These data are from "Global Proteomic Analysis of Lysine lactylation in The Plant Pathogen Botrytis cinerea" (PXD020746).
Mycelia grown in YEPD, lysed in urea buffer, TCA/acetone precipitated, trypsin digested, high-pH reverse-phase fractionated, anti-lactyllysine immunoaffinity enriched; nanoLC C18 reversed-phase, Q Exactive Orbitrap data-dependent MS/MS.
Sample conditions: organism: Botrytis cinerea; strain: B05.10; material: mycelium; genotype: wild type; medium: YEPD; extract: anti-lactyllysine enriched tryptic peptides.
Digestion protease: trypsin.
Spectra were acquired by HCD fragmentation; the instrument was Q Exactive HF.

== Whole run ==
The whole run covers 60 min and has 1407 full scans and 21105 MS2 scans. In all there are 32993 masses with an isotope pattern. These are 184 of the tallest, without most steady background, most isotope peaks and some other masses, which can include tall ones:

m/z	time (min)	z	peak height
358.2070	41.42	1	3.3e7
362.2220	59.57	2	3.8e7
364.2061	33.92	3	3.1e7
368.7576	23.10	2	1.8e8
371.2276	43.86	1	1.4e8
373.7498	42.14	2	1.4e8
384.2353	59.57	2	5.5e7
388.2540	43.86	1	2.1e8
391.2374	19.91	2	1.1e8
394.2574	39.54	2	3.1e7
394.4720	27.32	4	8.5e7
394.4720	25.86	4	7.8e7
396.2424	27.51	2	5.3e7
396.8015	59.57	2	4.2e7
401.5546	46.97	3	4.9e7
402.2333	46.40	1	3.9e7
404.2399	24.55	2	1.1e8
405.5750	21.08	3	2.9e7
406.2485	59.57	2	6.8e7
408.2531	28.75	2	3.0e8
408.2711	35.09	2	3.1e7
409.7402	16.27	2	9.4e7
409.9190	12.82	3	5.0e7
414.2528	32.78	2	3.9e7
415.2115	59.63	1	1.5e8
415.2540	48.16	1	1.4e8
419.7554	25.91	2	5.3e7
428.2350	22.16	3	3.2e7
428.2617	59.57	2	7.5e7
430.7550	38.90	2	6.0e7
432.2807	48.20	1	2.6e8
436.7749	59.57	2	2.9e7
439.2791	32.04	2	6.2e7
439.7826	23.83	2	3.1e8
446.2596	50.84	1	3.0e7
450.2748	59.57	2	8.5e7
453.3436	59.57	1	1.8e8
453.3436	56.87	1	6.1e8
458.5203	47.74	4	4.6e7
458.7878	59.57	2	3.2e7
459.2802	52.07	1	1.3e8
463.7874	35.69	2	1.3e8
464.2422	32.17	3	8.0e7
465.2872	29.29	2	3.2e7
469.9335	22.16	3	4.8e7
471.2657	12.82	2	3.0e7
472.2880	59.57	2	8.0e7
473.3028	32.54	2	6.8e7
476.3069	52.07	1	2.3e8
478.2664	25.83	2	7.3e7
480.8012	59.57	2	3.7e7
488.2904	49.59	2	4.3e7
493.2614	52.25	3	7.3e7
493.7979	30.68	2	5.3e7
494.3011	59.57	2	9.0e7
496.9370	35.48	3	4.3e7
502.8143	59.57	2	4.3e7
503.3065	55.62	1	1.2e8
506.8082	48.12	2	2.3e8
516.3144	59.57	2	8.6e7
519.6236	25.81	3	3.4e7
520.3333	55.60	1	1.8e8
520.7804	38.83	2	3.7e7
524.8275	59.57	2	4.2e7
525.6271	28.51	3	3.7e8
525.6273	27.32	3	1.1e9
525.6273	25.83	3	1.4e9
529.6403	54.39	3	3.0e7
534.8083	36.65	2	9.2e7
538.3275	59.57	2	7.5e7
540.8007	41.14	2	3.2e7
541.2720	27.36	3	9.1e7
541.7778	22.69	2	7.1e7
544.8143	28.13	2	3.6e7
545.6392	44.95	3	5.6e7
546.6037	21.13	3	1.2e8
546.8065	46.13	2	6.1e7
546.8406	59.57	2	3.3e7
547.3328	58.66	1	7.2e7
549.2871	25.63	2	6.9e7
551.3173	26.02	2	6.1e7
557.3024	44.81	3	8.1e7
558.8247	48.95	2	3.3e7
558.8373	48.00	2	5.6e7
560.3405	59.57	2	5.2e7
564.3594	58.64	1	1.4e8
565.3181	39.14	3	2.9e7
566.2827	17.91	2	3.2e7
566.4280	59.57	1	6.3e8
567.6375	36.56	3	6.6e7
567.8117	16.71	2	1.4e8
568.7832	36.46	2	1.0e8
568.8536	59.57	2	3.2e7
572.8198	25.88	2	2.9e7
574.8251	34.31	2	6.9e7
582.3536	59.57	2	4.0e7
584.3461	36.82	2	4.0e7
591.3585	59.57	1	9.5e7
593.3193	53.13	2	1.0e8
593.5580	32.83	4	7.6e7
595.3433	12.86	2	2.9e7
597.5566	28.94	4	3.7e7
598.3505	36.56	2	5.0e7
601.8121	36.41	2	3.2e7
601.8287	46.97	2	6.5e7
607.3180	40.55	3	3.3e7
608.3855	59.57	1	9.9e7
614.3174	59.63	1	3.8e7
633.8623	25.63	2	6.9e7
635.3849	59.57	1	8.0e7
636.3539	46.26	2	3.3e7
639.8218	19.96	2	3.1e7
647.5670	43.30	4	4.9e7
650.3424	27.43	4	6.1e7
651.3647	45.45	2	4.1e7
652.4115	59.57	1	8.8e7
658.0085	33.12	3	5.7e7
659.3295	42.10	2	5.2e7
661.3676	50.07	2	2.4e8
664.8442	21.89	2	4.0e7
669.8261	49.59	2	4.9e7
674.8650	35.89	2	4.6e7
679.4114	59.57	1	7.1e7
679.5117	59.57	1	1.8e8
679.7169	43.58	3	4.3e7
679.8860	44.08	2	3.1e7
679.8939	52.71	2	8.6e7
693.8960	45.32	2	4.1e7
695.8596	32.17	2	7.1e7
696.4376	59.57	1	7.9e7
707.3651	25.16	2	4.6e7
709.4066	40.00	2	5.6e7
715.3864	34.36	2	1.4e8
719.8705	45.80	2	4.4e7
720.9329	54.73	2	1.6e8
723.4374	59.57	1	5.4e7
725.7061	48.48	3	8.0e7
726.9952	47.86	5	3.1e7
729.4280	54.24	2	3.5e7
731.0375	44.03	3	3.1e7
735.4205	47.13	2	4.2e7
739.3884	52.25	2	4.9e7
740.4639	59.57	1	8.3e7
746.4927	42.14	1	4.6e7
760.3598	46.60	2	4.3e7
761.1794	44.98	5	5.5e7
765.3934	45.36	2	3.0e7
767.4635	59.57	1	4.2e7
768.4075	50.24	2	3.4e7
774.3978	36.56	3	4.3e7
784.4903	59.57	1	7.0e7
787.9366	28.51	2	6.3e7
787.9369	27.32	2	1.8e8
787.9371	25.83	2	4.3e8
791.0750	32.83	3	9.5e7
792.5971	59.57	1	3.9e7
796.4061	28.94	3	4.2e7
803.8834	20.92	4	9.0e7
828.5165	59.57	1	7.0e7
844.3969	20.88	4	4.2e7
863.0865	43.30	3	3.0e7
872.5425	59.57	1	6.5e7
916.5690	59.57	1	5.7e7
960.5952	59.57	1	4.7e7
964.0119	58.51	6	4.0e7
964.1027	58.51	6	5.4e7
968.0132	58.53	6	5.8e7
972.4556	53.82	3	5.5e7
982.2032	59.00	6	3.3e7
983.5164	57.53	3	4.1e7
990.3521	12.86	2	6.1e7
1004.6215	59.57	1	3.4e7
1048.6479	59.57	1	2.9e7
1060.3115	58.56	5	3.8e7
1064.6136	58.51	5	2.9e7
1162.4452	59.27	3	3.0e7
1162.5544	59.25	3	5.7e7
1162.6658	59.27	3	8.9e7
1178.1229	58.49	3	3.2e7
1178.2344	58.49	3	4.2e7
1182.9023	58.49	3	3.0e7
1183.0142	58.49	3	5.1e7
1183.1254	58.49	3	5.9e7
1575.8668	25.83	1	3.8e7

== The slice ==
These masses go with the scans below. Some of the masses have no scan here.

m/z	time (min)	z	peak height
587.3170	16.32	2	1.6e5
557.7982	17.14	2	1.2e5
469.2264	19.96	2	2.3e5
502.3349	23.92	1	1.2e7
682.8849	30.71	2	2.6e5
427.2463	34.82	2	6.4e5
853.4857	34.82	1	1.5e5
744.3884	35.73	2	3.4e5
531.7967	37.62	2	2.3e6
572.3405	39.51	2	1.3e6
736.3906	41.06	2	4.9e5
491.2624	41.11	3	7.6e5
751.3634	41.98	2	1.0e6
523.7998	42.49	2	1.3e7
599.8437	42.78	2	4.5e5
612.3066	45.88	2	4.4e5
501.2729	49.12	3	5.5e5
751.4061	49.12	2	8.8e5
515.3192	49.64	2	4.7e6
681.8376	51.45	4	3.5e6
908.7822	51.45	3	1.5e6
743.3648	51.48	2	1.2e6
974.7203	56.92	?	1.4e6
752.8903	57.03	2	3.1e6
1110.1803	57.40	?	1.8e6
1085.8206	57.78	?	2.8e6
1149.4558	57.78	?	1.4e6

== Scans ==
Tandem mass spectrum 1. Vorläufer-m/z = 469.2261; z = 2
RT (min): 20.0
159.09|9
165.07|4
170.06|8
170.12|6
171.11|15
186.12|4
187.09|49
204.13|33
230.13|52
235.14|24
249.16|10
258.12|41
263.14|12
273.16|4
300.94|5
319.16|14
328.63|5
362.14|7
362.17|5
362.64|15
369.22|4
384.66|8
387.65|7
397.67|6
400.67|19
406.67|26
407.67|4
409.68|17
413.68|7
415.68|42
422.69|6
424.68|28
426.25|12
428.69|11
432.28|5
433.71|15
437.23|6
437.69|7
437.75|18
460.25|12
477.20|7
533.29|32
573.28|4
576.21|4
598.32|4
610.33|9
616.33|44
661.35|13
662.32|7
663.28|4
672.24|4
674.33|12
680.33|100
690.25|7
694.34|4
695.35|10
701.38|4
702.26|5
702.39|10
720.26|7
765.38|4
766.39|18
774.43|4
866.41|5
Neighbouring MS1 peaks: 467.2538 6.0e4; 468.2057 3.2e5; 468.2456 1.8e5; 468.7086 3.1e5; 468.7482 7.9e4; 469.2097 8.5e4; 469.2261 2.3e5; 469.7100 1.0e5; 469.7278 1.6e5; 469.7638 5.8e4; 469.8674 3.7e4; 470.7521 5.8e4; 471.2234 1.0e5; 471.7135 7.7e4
Assignments: imm. W 159.09 | y2-18 186.12 | y2 204.13 | a2 230.13 | b2 258.12 | y3 319.16 | y6^2 433.71 | prec-64^2 437.23 | M[+15.9949]K[+86.0368]D internal 477.20 | y4 533.29 | y5-64 616.33 | y5-18 662.32 | WM[+15.9949]K[+86.0368]D internal 663.28 | y5 680.33 | y6 866.41
Suggested sequence: AWM[+15.9949]K[+86.0368]DGK, good

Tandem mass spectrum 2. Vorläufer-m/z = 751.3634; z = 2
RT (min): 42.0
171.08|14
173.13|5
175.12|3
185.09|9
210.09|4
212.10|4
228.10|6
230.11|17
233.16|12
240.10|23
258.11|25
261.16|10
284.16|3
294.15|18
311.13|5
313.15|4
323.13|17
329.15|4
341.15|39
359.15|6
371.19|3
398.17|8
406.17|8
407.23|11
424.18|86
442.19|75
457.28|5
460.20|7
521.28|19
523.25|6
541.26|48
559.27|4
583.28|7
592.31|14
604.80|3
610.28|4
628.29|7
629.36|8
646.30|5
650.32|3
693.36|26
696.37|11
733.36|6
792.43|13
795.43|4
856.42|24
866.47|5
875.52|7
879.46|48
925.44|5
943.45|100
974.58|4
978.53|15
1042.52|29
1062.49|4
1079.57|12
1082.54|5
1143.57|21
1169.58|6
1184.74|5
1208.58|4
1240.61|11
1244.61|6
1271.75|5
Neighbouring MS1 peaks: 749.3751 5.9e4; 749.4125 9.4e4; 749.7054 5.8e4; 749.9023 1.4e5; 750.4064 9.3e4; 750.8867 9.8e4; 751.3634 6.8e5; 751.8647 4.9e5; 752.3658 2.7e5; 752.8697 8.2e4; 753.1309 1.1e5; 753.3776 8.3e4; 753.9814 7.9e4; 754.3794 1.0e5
Assignments: b2 171.08 | a3 230.11 | b3-18 240.10 | b3 258.11 | y2 294.15 | b4-18 341.15 | b4 359.15 | y3 407.23 | b5-18 442.19 | y4-64 457.28 | b5 460.20 | y4 521.28 | b6-18 541.26 | b6 559.27 | y5 592.31 | b7-18 628.29 | y6-64 629.36 | b7 646.30 | y6 693.36 | y7-64 792.43 | y7 856.42 | y8-64 879.46 | y8-18 925.44 | y8 943.45 | y9-64 978.53 | y9 1042.52 | y10-64 1079.57 | y10 1143.57 | b12 1208.58 | y11 1244.61
Suggested sequence: [+42.0106]-AGSTTVSYTANLM[+15.9949]K, firm

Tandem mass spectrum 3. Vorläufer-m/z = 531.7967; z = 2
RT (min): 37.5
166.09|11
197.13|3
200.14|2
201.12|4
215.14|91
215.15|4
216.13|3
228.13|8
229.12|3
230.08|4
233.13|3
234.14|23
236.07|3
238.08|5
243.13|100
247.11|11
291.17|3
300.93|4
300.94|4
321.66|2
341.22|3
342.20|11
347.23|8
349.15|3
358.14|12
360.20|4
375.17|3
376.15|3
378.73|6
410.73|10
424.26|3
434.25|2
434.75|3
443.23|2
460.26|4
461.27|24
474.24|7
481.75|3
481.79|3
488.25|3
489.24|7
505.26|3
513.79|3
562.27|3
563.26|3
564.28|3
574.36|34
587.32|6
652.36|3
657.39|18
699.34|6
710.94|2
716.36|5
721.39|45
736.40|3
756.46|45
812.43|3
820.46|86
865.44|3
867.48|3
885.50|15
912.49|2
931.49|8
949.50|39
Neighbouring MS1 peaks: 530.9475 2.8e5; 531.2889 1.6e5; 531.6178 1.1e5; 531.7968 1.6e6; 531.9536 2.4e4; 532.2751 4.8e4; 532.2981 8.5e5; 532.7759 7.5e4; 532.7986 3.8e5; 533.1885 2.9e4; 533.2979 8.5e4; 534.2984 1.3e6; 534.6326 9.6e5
Assignments: IN-28 internal 200.14 | IS internal 201.12 | a2 215.14 | y2-18 216.13 | IN internal 228.13 | EV internal 229.12 | y2 234.14 | b2 243.13 | VM[+15.9949] internal 247.11 | INI internal 341.22 | b3 342.20 | y3 347.23 | EVM[+15.9949]-18 internal 358.14 | VM[+15.9949]I internal 360.20 | M[+15.9949]IN internal 375.17 | EVM[+15.9949] internal 376.15 | y7-64^2 378.73 | y7^2 410.73 | y4 461.27 | VM[+15.9949]IN internal 474.24 | M[+15.9949]INI internal 488.25 | b4 489.24 | y5 574.36 | b6-64 652.36 | y6-64 657.39 | b6-17 699.34 | b6 716.36 | y6 721.39 | y7-64 756.46 | b7-17 812.43 | y7 820.46 | y8-64 885.50 | y8-18 931.49 | y8 949.50
Suggested sequence: IEVM[+15.9949]INISK, firm

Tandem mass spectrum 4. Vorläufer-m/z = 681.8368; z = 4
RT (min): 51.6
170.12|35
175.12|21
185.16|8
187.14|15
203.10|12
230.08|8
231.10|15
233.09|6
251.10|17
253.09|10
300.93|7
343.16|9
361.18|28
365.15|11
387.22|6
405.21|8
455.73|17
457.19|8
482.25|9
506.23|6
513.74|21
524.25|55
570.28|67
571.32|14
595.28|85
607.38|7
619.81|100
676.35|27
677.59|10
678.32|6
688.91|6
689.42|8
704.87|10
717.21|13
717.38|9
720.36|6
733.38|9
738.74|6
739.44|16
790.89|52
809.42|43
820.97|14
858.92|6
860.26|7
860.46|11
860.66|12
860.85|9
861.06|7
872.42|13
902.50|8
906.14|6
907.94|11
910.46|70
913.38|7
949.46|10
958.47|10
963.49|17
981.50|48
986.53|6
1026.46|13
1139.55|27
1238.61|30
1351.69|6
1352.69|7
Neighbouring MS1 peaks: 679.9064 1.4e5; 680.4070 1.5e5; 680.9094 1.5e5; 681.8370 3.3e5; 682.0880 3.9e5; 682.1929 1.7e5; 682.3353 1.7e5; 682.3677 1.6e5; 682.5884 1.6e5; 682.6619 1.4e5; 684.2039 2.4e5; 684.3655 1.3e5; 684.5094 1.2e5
Assignments: y1 175.12 | GGD internal 230.08 | b2 253.09 | IGGD internal 343.16 | y3 361.18 | ATK[+86.0368] internal 387.22 | y6^2 405.21 | y7^2 455.73 | b7^2 457.19 | y8-18^2 482.25 | b8^2 513.74 | y4 524.25 | b9^2 570.28 | y5 595.28 | b10^2 619.81 | b11^2 676.35 | y12-18^2 678.32 | b12^2 704.87 | b13^2 733.38 | b14^2 790.89 | y6 809.42 | b15^2 872.42 | b16^2 907.94 | y7 910.46 | b7 913.38 | b17-18^2 949.46 | y8-18 963.49 | y8 981.50 | b8 1026.46 | b9 1139.55 | b10 1238.61 | b11 1351.69 | b11 iso1 1352.69
Suggested sequence: HDYRPEDLIVIGGDYATK[+86.0368]AYGER, good

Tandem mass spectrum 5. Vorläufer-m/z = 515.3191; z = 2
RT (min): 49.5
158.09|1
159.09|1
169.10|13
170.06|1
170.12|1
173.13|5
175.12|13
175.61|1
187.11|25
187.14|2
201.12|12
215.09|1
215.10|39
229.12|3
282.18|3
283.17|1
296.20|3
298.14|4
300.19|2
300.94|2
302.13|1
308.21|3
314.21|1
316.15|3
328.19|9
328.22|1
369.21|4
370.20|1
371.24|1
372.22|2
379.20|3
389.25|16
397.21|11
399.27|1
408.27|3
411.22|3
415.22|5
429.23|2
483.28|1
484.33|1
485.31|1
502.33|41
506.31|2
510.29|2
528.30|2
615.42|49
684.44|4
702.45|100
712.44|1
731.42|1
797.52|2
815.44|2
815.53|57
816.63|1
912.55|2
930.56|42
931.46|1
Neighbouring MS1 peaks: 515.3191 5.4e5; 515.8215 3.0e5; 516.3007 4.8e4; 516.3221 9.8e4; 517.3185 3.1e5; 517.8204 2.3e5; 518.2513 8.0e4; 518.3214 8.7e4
Assignments: y1-17 158.09 | LS-28 internal 173.13 | y1 175.12 | a2 187.11 | LS internal 201.12 | b2 215.10 | DL internal 229.12 | LSL-18 internal 296.20 | DLS-18 internal 298.14 | a3 300.19 | y4^2 308.21 | LSL internal 314.21 | DLS internal 316.15 | b3 328.19 | LK[+86.0368] internal 328.22 | y2-18 371.24 | y2-17 372.22 | y2 389.25 | b4-18 397.21 | y6-18^2 399.27 | y6^2 408.27 | b4 415.22 | DLSL internal 429.23 | y3-18 484.33 | y3-17 485.31 | y3 502.33 | prec-18^2 506.31 | b5-18 510.29 | b5 528.30 | y4 615.42 | y5-18 684.44 | y5 702.45 | y6-18 797.52 | y6 815.53 | y7-18 912.55 | y7 930.56
Suggested sequence: VDLSLLK[+86.0368]R, good; VDLSILK[+86.0368]R, speculative
The I/L forms fit the peaks equally well.

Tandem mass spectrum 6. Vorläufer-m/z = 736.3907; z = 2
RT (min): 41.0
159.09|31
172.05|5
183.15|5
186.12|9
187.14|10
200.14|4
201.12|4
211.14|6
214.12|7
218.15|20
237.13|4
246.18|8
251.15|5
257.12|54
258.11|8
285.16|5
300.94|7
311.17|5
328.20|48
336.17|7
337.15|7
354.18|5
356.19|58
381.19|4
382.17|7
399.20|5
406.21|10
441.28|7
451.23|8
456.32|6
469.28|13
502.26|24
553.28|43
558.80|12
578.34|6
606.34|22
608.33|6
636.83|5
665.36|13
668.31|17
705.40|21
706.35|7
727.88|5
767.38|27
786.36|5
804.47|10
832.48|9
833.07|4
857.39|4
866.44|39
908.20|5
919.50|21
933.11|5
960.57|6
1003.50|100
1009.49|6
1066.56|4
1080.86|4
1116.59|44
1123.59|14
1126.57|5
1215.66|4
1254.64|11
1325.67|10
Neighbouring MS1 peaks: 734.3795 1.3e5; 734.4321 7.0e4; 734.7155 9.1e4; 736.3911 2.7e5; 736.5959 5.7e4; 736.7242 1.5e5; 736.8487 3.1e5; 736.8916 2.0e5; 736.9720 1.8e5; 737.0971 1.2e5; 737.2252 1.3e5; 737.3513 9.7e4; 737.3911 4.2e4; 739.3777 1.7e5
Assignments: NV-28 internal 186.12 | y2-18 200.14 | y2-17 201.12 | NV internal 214.12 | y2 218.15 | HV internal 237.13 | IH internal 251.15 | b3 257.12 | ANV internal 285.16 | a4 328.20 | b4 356.19 | y4 406.21 | a5 441.28 | HVVD internal 451.23 | b5 469.28 | y9^2 502.26 | y5 553.28 | y10^2 558.80 | a6 578.34 | b6 606.34 | y11^2 608.33 | y12^2 665.36 | y6 668.31 | b7 705.40 | prec-17^2 727.88 | y7 767.38 | b8 804.47 | y8 866.44 | b9 919.50 | y9 1003.50 | b10 1066.56 | y10 1116.59 | b11 1123.59 | y11 1215.66 | b12 1254.64 | b13 1325.67
Suggested sequence: AANVIHVVDFGMAK, firm

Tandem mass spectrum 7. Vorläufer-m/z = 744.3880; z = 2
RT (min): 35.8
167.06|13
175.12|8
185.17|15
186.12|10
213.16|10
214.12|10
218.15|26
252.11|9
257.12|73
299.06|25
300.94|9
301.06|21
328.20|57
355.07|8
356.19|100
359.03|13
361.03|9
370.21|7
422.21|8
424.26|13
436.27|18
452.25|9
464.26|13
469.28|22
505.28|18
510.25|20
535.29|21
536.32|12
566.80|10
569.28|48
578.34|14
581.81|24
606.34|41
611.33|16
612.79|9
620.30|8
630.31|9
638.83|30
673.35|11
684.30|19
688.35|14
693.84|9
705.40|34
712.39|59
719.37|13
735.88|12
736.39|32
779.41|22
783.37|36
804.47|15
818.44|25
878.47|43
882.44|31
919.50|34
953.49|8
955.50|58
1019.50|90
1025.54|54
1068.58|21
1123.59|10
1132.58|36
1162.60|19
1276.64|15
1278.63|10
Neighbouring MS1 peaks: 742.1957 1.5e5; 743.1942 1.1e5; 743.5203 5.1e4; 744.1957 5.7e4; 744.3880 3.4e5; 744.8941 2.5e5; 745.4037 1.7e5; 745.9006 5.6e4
Relative to scan 6, the neutral mass is about 15.99 Da heavier. Recurring here: scan 6's b4, b5, b6, b7, b8, b9, b11 and y2. Moved by the same mass: scan 6's y4 to 422.21, y5 to 569.28, y6 to 684.30, y7 to 783.37, y8 to 882.44.
Assignments: VI-28 internal 185.17 | NV-28 internal 186.12 | VI internal 213.16 | NV internal 214.12 | y2 218.15 | b3 257.12 | a4 328.20 | b4 356.19 | y4 422.21 | b5-17 452.25 | NVIH internal 464.26 | b5 469.28 | y5-64 505.28 | y9^2 510.25 | y10^2 566.80 | y5 569.28 | a6 578.34 | b6 606.34 | y6-64 620.30 | y12^2 673.35 | y6 684.30 | b7 705.40 | prec-64^2 712.39 | y7-64 719.37 | y7 783.37 | b8 804.47 | y8-64 818.44 | y8 882.44 | b9 919.50 | y9-64 955.50 | y9 1019.50 | y10-64 1068.58 | b11 1123.59 | y10 1132.58
Suggested sequence: AANVIHVVDFGM[+15.9949]AK, firm

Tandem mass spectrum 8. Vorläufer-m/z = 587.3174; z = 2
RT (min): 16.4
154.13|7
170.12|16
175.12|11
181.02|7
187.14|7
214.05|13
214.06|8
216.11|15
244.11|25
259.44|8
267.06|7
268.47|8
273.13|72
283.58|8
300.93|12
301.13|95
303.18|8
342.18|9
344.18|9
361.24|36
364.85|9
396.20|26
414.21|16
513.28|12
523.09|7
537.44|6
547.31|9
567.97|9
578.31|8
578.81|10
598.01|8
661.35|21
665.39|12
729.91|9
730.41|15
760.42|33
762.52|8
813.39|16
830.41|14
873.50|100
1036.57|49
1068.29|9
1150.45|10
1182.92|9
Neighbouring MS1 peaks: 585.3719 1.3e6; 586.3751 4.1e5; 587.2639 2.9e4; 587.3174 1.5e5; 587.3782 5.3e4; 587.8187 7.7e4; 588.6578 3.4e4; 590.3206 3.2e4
Assignments: a2 273.13 | b2 301.13 | y2 361.24 | b3-18 396.20 | b3 414.21 | b4 513.28 | y4 547.31 | prec-18^2 578.31 | prec-17^2 578.81 | y5 661.35 | y6 760.42 | b7 813.39 | y7 873.50 | y8 1036.57
Suggested sequence: HYIVNGEKK[+86.0368], good; HYIVNGEK[+86.0368]K, speculative
The peaks do not settle the modification site.

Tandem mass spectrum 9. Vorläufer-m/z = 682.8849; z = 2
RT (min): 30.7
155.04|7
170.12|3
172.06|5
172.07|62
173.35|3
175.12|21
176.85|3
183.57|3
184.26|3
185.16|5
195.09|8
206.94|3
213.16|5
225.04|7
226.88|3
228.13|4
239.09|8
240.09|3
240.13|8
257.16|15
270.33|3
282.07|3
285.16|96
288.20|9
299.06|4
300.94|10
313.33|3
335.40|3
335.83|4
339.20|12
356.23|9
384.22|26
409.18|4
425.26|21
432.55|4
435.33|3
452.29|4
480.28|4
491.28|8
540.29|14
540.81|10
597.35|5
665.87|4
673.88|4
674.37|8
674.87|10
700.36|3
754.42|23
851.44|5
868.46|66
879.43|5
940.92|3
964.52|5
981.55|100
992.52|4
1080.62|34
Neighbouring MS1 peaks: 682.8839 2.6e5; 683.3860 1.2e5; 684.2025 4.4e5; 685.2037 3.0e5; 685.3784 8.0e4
Assignments: b2-17 155.04 | b2 172.07 | y1 175.12 | LV-28 internal 185.16 | LV internal 213.16 | NL internal 228.13 | a3 257.16 | b3 285.16 | y2 288.20 | a4 356.23 | b4 384.22 | y3 425.26 | b5-17 480.28 | y7^2 491.28 | y4 540.29 | y8^2 540.81 | y9^2 597.35 | prec-18^2 673.88 | prec-17^2 674.37 | prec-17^2 iso1 674.87 | y5 754.42 | y6-17 851.44 | y6 868.46 | y7-17 964.52 | y7 981.55 | y8 1080.62
Suggested sequence: GNLVLNK[+86.0368]DHIR, good

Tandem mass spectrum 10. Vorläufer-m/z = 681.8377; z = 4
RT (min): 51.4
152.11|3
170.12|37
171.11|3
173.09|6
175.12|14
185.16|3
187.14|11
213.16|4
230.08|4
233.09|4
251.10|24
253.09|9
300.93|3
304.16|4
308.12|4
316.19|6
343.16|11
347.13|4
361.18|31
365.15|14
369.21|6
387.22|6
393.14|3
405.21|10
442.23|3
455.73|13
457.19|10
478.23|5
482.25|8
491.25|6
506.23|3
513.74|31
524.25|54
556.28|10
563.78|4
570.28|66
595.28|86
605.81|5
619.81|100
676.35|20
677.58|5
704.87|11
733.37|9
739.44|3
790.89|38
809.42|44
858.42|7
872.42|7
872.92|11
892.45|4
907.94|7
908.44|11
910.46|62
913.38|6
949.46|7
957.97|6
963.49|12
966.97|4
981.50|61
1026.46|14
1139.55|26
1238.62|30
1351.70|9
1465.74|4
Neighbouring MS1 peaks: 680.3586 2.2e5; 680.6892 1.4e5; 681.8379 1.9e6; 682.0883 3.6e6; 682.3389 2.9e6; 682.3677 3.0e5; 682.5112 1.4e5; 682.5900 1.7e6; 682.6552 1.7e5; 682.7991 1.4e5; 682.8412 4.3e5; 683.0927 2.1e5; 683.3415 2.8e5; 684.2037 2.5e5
Same precursor as scan 4 and at about the same time. The peaks in common include scan 4's y3, y4, y5, y6, y6^2, y7, y7^2 and y8.
Assignments: IG internal 171.11 | AT internal 173.09 | y1 175.12 | IV-28 internal 185.16 | IV internal 213.16 | GGD internal 230.08 | b2 253.09 | y2 304.16 | TK[+86.0368] internal 316.19 | IGGD internal 343.16 | y3 361.18 | ATK[+86.0368]-18 internal 369.21 | ATK[+86.0368] internal 387.22 | GGDY internal 393.14 | y6^2 405.21 | y7^2 455.73 | b7^2 457.19 | y8-18^2 482.25 | y8^2 491.25 | b8^2 513.74 | y4 524.25 | y9-18^2 563.78 | b9^2 570.28 | y5 595.28 | b10^2 619.81 | b11^2 676.35 | prec-17^4 677.58 | b12^2 704.87 | b13^2 733.37 | b14^2 790.89 | y6 809.42 | b15^2 872.42 | b15^2 iso1 872.92 | y7-18 892.45 | b16^2 907.94 | b16^2 iso1 908.44 | y7 910.46 | b7 913.38 | b17-18^2 949.46 | y8-18 963.49 | y8 981.50 | b8 1026.46 | b9 1139.55 | b10 1238.62 | b11 1351.70 | b13 1465.74
Suggested sequence: HDYRPEDLIVIGGDYATK[+86.0368]AYGER, good

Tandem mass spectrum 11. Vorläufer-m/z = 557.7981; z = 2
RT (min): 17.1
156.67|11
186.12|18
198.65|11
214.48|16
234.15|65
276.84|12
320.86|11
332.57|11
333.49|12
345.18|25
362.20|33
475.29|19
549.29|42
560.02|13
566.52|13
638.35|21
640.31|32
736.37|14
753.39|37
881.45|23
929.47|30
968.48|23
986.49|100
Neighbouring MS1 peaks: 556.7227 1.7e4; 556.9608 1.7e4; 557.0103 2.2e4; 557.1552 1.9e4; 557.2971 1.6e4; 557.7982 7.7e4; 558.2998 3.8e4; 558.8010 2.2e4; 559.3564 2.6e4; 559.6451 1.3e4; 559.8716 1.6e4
Assignments: b2 186.12 | y2 234.15 | y3-17 345.18 | y3 362.20 | y4 475.29 | prec-17^2 549.29 | y5 638.35 | b6 640.31 | b7-17 736.37 | b7 753.39 | b8 881.45 | y8 929.47 | b9 968.48 | y9 986.49
Suggested sequence: KGGSFYLQSK, firm

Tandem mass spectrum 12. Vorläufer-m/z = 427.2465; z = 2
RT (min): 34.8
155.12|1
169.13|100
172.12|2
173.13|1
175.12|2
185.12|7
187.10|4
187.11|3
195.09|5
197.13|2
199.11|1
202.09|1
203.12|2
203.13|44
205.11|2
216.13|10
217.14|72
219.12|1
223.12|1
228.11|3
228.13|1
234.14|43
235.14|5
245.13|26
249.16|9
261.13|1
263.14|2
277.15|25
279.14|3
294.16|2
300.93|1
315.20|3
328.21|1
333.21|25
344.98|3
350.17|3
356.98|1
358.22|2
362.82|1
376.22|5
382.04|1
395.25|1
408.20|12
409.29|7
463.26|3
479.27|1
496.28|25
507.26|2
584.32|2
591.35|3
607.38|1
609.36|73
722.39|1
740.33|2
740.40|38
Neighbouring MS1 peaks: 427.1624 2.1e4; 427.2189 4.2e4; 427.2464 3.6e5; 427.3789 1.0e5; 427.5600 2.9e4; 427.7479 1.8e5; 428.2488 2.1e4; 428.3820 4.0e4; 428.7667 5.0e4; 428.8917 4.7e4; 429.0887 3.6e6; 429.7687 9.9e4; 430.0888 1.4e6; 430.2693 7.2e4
Assignments: VS internal 187.11 | y2-18 216.13 | a2 217.14 | y2 234.14 | b2 245.13 | YL-28 internal 249.16 | YL internal 277.15 | y3-18 315.20 | y3 333.21 | YLV internal 376.22 | b3 408.20 | YLVS internal 463.26 | MYLV internal 507.26 | y5-18 591.35 | y5 609.36 | y6-18 722.39 | y6 740.40
Suggested sequence: LMYLVSK, good

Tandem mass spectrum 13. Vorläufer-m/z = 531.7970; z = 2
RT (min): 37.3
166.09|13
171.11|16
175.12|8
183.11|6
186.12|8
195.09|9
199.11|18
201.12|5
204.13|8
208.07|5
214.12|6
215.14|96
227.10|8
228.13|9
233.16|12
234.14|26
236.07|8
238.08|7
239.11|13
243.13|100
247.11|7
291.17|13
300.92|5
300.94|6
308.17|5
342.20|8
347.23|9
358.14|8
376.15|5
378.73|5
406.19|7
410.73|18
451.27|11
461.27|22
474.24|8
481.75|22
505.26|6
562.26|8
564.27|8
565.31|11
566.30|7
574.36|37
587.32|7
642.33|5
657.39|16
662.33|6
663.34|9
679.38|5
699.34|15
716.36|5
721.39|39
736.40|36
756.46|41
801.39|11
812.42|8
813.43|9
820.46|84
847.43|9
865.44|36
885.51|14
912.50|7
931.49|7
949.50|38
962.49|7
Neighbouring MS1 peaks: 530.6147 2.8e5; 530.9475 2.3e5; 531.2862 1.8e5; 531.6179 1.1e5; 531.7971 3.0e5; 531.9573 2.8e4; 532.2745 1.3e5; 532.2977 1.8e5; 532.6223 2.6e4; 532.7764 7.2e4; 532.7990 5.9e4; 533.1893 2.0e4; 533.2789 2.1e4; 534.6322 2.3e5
Same precursor as scan 3 and at about the same time. Shared peaks include scan 3's y2, y3, y4, y5, y6, y7, y7^2 and y8.
Assignments: IS-18 internal 183.11 | IS internal 201.12 | a2 215.14 | IN internal 228.13 | y2 234.14 | b2 243.13 | VM[+15.9949] internal 247.11 | b3 342.20 | y3 347.23 | EVM[+15.9949]-18 internal 358.14 | EVM[+15.9949] internal 376.15 | y7-64^2 378.73 | y7^2 410.73 | y4 461.27 | VM[+15.9949]IN internal 474.24 | y5 574.36 | y6-64 657.39 | b6-17 699.34 | y6 721.39 | y7-64 756.46 | b7-17 812.42 | b7-17 iso1 813.43 | y7 820.46 | y8-64 885.51 | y8-18 931.49 | y8 949.50
Suggested sequence: IEVM[+15.9949]INISK, firm

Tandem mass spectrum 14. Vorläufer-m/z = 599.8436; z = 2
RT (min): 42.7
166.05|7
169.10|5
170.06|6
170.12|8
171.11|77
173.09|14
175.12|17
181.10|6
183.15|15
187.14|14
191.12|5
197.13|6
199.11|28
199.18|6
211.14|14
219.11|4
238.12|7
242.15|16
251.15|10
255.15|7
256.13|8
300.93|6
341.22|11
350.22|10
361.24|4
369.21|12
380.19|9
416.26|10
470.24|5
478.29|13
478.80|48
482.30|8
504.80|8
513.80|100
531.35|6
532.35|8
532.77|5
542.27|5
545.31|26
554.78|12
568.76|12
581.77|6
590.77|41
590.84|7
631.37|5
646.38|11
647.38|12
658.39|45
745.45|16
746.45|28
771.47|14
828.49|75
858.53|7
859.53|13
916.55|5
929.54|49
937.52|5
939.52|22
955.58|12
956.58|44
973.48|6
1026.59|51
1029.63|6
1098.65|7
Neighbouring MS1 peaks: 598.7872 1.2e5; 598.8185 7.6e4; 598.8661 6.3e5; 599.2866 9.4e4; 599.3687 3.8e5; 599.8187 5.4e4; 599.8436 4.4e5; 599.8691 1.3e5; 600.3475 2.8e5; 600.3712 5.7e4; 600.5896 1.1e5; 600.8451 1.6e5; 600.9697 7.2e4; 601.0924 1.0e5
Assignments: b2 173.09 | y1 175.12 | PTG-18 internal 238.12 | a3 242.15 | PTG internal 256.13 | PTGL internal 369.21 | y3 416.26 | PTGLL internal 482.30 | y9-18^2 504.80 | y9^2 513.80 | y4 545.31 | prec-18^2 590.84 | y5 658.39 | y6 771.47 | y7 828.49 | y8 929.54 | y9 1026.59
Suggested sequence: ATPTGLLEQIR, firm

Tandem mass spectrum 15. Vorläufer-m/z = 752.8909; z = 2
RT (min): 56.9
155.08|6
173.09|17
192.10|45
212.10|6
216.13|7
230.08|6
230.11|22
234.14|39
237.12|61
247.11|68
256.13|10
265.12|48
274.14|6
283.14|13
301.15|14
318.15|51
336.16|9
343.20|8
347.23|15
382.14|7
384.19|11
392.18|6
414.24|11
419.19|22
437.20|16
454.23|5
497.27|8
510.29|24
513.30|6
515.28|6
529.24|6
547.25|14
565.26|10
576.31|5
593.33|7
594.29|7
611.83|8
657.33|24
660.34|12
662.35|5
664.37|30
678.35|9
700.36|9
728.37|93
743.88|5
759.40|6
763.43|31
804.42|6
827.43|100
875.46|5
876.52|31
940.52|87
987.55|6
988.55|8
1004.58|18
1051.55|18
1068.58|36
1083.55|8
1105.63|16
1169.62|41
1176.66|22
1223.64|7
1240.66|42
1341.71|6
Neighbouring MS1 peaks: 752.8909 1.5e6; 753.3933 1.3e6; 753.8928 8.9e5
Assignments: TA-18 internal 155.08 | TA internal 173.09 | TQ-18 internal 212.10 | y2-18 216.13 | TQ internal 230.11 | y2 234.14 | a2 237.12 | b2-18 247.11 | TAT-18 internal 256.13 | b2 265.12 | TAT internal 274.14 | ATQ-18 internal 283.14 | ATQ internal 301.15 | b3-18 318.15 | b3 336.16 | TQL internal 343.20 | y3 347.23 | AM[+15.9949]Y internal 382.14 | ATQL internal 414.24 | b4-18 419.19 | b4 437.20 | y4 510.29 | b5-18 547.25 | b5 565.26 | y10-18^2 576.31 | y5-64 593.33 | y11-18^2 611.83 | y5 657.33 | b6-18 660.34 | y12-18^2 662.35 | y6-64 664.37 | b6 678.35 | y6 728.37 | prec-18^2 743.88 | b7-18 759.40 | y7-64 763.43 | y7 827.43 | y8-64 876.52 | y8 940.52 | y9-64 1004.58 | y9-17 1051.55 | y9 1068.58 | y10-64 1105.63 | y10 1169.62 | y11-64 1176.66 | y11-17 1223.64 | y11 1240.66 | y12 1341.71
Suggested sequence: YTATQLVAM[+15.9949]YLSK, firm

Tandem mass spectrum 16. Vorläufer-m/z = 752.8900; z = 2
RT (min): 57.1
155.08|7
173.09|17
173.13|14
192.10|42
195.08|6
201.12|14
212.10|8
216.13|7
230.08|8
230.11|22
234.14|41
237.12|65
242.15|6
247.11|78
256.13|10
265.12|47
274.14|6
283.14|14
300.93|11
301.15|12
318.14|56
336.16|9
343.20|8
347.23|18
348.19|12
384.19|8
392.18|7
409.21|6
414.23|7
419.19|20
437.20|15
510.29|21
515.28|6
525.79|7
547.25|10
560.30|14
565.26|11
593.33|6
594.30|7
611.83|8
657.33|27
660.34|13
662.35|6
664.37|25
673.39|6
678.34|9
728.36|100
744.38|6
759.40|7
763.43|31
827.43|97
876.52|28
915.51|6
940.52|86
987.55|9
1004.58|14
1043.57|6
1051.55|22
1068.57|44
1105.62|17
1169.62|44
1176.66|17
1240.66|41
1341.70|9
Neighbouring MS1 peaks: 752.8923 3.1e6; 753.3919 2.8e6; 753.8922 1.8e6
The same precursor as scan 15 and at about the same time. Shared peaks include that scan's y5, y6, y7, y8, y9, y10, y11 and y12.
Assignments: TA-18 internal 155.08 | TA internal 173.09 | LS-28 internal 173.13 | LS internal 201.12 | TQ-18 internal 212.10 | y2-18 216.13 | TQ internal 230.11 | y2 234.14 | a2 237.12 | QL internal 242.15 | b2-18 247.11 | TAT-18 internal 256.13 | b2 265.12 | TAT internal 274.14 | ATQ-18 internal 283.14 | ATQ internal 301.15 | b3-18 318.14 | b3 336.16 | TQL internal 343.20 | y3 347.23 | a4 409.21 | ATQL internal 414.23 | b4-18 419.19 | b4 437.20 | y4 510.29 | y9-18^2 525.79 | b5-18 547.25 | b5 565.26 | y5-64 593.33 | y11-18^2 611.83 | y5 657.33 | b6-18 660.34 | y12-18^2 662.35 | y6-64 664.37 | b6 678.34 | y6 728.36 | b7-18 759.40 | y7-64 763.43 | y7 827.43 | y8-64 876.52 | y8 940.52 | y9-64 1004.58 | y9-17 1051.55 | y9 1068.57 | y10-64 1105.62 | y10 1169.62 | y11-64 1176.66 | y11 1240.66 | y12 1341.70
Suggested sequence: YTATQLVAM[+15.9949]YLSK, firm

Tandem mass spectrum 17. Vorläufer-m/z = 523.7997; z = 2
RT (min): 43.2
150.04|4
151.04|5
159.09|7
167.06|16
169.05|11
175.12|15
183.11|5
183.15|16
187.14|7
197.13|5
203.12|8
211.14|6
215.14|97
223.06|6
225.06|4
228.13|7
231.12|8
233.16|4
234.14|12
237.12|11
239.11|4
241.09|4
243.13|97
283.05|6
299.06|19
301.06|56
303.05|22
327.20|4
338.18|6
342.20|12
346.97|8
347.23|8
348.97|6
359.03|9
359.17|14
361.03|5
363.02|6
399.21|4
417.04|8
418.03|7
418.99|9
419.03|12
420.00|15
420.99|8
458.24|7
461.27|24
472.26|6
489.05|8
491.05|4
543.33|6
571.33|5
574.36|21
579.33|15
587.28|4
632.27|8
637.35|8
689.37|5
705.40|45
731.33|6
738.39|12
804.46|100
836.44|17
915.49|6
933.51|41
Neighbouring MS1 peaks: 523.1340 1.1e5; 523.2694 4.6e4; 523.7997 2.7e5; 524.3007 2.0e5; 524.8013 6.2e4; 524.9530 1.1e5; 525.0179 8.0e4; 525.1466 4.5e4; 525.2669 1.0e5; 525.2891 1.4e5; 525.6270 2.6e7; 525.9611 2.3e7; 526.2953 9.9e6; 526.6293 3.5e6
Compared with scan 3, the neutral mass is about 15.99 Da lighter. Shared peaks include that scan's b2, b3, y2, y3, y4 and y5. Moved by the same mass: that scan's y6 to 705.40, y7 to 804.46, y8 to 933.51.
Assignments: VM-28 internal 203.12 | a2 215.14 | IN internal 228.13 | VM internal 231.12 | y2 234.14 | b2 243.13 | b3 342.20 | y3 347.23 | MIN internal 359.17 | VMIN internal 458.24 | y4 461.27 | MINI internal 472.26 | y5 574.36 | y6 705.40 | y7 804.46 | y8-18 915.49 | y8 933.51
Suggested sequence: IEVMINISK, firm

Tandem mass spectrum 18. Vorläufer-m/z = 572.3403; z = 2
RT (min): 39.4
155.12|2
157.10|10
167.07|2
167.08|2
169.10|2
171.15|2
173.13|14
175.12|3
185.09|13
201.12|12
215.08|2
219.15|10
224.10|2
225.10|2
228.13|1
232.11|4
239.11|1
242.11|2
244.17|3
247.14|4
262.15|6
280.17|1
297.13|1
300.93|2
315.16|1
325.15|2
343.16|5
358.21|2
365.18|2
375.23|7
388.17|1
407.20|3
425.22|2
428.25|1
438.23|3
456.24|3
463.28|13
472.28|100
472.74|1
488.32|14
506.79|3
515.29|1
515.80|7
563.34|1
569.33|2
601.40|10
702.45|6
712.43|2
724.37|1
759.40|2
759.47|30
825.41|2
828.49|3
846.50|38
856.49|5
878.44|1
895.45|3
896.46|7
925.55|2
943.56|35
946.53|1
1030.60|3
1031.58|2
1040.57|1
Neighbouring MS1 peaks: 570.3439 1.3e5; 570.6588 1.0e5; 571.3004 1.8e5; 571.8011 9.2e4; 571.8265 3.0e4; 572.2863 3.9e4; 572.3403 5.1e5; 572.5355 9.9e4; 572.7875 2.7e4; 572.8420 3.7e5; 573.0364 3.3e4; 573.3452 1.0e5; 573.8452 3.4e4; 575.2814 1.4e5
Assignments: SP-28 internal 157.10 | SP-18 internal 167.08 | a2 173.13 | y1 175.12 | SP internal 185.09 | b2 201.12 | PSG-18 internal 224.10 | PSG internal 242.11 | y2 262.15 | b3-18 280.17 | PSGT internal 343.16 | y3-17 358.21 | y3 375.23 | PSGTI internal 456.24 | y9-18^2 463.28 | y9^2 472.28 | y4 488.32 | y10-18^2 506.79 | y10^2 515.80 | prec-18^2 563.34 | PSGTIL internal 569.33 | y5 601.40 | y6 702.45 | y7 759.47 | y8-18 828.49 | y8 846.50 | y9-18 925.55 | y9 943.56 | y10 1030.60
Suggested sequence: LSPSGTILLSR, firm

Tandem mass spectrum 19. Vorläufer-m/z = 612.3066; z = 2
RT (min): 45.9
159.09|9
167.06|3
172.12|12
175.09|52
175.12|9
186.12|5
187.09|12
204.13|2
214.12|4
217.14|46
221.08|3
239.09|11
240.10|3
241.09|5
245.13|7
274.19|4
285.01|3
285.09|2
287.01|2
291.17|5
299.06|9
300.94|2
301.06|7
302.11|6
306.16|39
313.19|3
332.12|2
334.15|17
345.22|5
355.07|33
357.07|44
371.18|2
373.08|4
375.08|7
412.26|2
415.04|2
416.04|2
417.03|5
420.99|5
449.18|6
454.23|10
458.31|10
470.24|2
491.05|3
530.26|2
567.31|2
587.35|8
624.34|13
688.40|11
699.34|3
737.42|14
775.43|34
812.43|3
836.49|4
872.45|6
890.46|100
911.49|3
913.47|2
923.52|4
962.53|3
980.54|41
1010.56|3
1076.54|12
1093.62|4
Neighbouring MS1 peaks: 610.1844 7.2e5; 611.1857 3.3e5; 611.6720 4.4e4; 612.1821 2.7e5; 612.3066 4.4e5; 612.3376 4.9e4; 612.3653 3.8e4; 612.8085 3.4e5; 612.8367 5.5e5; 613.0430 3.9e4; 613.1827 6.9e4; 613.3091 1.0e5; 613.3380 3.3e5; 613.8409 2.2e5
Assignments: imm. W 159.09 | y1 175.12 | y2 274.19 | a2 306.16 | b2 334.15 | y3 345.22 | b3 449.18 | y4 458.31 | y9-17^2 530.26 | y5 587.35 | y6 688.40 | y7 775.43 | y8-18 872.45 | y8 890.46 | y9 1076.54
Suggested sequence: FWDSTELAVR, firm

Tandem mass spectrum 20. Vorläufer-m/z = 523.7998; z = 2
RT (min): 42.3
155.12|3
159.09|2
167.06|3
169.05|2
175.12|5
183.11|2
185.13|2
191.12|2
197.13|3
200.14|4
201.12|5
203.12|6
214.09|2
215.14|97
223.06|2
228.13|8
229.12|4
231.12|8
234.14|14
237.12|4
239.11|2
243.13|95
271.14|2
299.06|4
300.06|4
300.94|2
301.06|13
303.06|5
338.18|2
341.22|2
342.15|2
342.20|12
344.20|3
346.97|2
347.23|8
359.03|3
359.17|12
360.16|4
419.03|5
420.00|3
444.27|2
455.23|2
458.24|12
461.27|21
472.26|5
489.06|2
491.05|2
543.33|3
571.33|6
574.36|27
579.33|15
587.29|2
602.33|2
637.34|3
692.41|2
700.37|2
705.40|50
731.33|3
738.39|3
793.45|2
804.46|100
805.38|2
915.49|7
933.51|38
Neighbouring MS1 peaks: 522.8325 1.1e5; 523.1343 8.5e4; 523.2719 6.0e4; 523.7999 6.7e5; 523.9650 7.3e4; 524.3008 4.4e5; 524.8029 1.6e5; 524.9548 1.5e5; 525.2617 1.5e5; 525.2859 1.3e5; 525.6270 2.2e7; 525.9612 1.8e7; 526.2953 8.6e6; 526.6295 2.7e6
The same precursor as scan 17. Shared peaks include scan 17's b3, y2, y3, y4, y5, y6, y7 and y8.
Assignments: IS-18 internal 183.11 | IN-28 internal 200.14 | IS internal 201.12 | VM-28 internal 203.12 | a2 215.14 | IN internal 228.13 | EV internal 229.12 | VM internal 231.12 | y2 234.14 | b2 243.13 | INI internal 341.22 | EVM-18 internal 342.15 | b3 342.20 | y6-18^2 344.20 | y3 347.23 | MIN internal 359.17 | EVM internal 360.16 | b4-18 455.23 | VMIN internal 458.24 | y4 461.27 | MINI internal 472.26 | y5 574.36 | b6 700.37 | y6 705.40 | y7 804.46 | y8-18 915.49 | y8 933.51
Suggested sequence: IEVMINISK, firm

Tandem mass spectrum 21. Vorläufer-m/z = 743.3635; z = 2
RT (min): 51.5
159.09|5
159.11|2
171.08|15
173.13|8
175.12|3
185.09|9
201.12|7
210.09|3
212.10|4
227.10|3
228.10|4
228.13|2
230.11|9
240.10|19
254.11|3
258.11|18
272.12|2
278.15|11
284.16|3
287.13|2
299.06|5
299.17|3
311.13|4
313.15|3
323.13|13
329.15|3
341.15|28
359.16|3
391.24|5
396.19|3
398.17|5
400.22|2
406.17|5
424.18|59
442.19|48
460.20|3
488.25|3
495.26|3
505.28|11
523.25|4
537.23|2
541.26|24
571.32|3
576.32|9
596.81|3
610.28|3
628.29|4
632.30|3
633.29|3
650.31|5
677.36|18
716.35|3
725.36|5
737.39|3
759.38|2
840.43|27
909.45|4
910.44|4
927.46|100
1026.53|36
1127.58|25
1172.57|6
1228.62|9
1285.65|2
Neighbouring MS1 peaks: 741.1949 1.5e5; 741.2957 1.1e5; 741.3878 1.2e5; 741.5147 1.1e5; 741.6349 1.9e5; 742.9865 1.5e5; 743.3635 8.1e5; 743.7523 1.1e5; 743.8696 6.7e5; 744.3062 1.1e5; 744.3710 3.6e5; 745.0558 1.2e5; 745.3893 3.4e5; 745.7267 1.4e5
Against scan 2, this peptide measures about 16.00 Da lighter. Recurring here: scan 2's b2, b3, b4 and b5. Shifted by that mass: scan 2's y2 to 278.15, y3 to 391.24, y4 to 505.28, y5 to 576.32, y6 to 677.36.
Assignments: b2 171.08 | TV-28 internal 173.13 | TV internal 201.12 | NL internal 228.13 | a3 230.11 | b3-18 240.10 | b3 258.11 | y2 278.15 | TAN internal 287.13 | ANL internal 299.17 | b4-18 341.15 | b4 359.16 | y3 391.24 | TANL internal 400.22 | b5-18 442.19 | b5 460.20 | y4-17 488.25 | y4 505.28 | b6-18 541.26 | y5 576.32 | b7-18 628.29 | y6 677.36 | y7 840.43 | y8-18 909.45 | y8-17 910.44 | y8 927.46 | y9 1026.53 | y10 1127.58 | y11 1228.62
Suggested sequence: [+42.0106]-AGSTTVSYTANLMK, firm

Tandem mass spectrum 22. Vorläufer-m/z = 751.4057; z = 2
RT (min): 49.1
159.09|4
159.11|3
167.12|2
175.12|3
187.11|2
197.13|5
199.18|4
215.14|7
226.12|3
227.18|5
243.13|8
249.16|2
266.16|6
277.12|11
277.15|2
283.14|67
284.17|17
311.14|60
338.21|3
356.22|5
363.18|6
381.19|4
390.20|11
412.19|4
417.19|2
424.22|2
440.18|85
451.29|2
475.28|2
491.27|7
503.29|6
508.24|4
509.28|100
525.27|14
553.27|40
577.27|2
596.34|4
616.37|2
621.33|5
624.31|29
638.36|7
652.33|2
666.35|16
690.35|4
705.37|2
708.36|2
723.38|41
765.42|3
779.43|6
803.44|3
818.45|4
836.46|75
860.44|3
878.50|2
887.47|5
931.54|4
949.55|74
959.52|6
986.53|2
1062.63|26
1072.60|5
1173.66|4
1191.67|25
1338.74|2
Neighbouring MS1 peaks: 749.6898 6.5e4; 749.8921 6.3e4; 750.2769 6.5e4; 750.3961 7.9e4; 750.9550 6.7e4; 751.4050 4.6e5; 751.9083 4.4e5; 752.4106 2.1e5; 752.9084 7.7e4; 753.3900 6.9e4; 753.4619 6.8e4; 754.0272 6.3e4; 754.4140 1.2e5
Assignments: II-28 internal 199.18 | EI-28 internal 215.14 | PQ internal 226.12 | II internal 227.18 | EI internal 243.13 | y2-18 266.16 | FE internal 277.12 | a2 283.14 | y2 284.17 | b2 311.14 | EII-18 internal 338.21 | EII internal 356.22 | PQH internal 363.18 | FEI internal 390.20 | a3 412.19 | b3 440.18 | y4-18 491.27 | FEII internal 503.29 | y4 509.28 | a4 525.27 | b4 553.27 | y10^2 596.34 | y5 624.31 | a5 638.36 | b5 666.35 | y6-18 705.37 | y6 723.38 | b6 779.43 | y7-18 818.45 | y7 836.46 | b7 878.50 | y8-18 931.54 | y8 949.55 | y9 1062.63 | y10-18 1173.66 | y10 1191.67 | y11 1338.74
Suggested sequence: YFEIILVDPQHK, firm

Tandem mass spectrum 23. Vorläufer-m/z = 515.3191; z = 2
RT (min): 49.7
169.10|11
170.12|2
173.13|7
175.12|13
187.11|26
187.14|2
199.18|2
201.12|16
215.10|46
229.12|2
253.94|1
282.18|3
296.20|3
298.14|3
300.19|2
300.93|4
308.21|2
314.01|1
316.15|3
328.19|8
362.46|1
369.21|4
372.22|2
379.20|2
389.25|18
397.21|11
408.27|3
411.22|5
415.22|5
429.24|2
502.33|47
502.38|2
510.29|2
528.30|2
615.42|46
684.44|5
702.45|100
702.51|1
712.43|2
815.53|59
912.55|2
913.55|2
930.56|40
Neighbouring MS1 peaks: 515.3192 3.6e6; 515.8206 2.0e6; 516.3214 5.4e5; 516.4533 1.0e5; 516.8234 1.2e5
The same precursor as scan 5 and at about the same time. Recurring here: scan 5's y2, y3, y4, y4^2, y5, y6, y6^2 and y7.
Assignments: LS-28 internal 173.13 | y1 175.12 | a2 187.11 | LS internal 201.12 | b2 215.10 | DL internal 229.12 | DLS-18 internal 298.14 | a3 300.19 | y4^2 308.21 | DLS internal 316.15 | b3 328.19 | y2-17 372.22 | y2 389.25 | b4-18 397.21 | y6^2 408.27 | b4 415.22 | DLSL internal 429.24 | y3 502.33 | b5-18 510.29 | b5 528.30 | y4 615.42 | y5-18 684.44 | y5 702.45 | y6 815.53 | y7-18 912.55 | y7-18 iso1 913.55 | y7 930.56
Suggested sequence: VDLSLLK[+86.0368]R, good; VDLSILK[+86.0368]R, speculative
The I/L forms fit the peaks equally well.

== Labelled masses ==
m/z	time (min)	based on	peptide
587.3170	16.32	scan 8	HYIVNGEKK[+86.0368] (site uncertain)
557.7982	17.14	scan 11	KGGSFYLQSK
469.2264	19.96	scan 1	AWM[+15.9949]K[+86.0368]DGK
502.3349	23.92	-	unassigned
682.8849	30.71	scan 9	GNLVLNK[+86.0368]DHIR
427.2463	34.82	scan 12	LMYLVSK
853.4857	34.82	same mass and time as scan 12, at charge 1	LMYLVSK
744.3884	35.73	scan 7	AANVIHVVDFGM[+15.9949]AK
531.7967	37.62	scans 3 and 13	IEVM[+15.9949]INISK
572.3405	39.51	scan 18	LSPSGTILLSR
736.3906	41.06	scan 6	AANVIHVVDFGMAK
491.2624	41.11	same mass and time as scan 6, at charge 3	AANVIHVVDFGMAK
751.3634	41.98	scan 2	[+42.0106]-AGSTTVSYTANLM[+15.9949]K
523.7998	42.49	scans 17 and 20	IEVMINISK
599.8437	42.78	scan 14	ATPTGLLEQIR
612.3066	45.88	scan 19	FWDSTELAVR
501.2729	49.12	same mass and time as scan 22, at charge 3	YFEIILVDPQHK
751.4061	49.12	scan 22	YFEIILVDPQHK
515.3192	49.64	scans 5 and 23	VDLSLLK[+86.0368]R
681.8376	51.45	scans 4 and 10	HDYRPEDLIVIGGDYATK[+86.0368]AYGER
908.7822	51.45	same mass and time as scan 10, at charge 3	HDYRPEDLIVIGGDYATK[+86.0368]AYGER
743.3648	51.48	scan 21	[+42.0106]-AGSTTVSYTANLMK
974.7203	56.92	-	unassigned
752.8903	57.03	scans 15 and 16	YTATQLVAM[+15.9949]YLSK
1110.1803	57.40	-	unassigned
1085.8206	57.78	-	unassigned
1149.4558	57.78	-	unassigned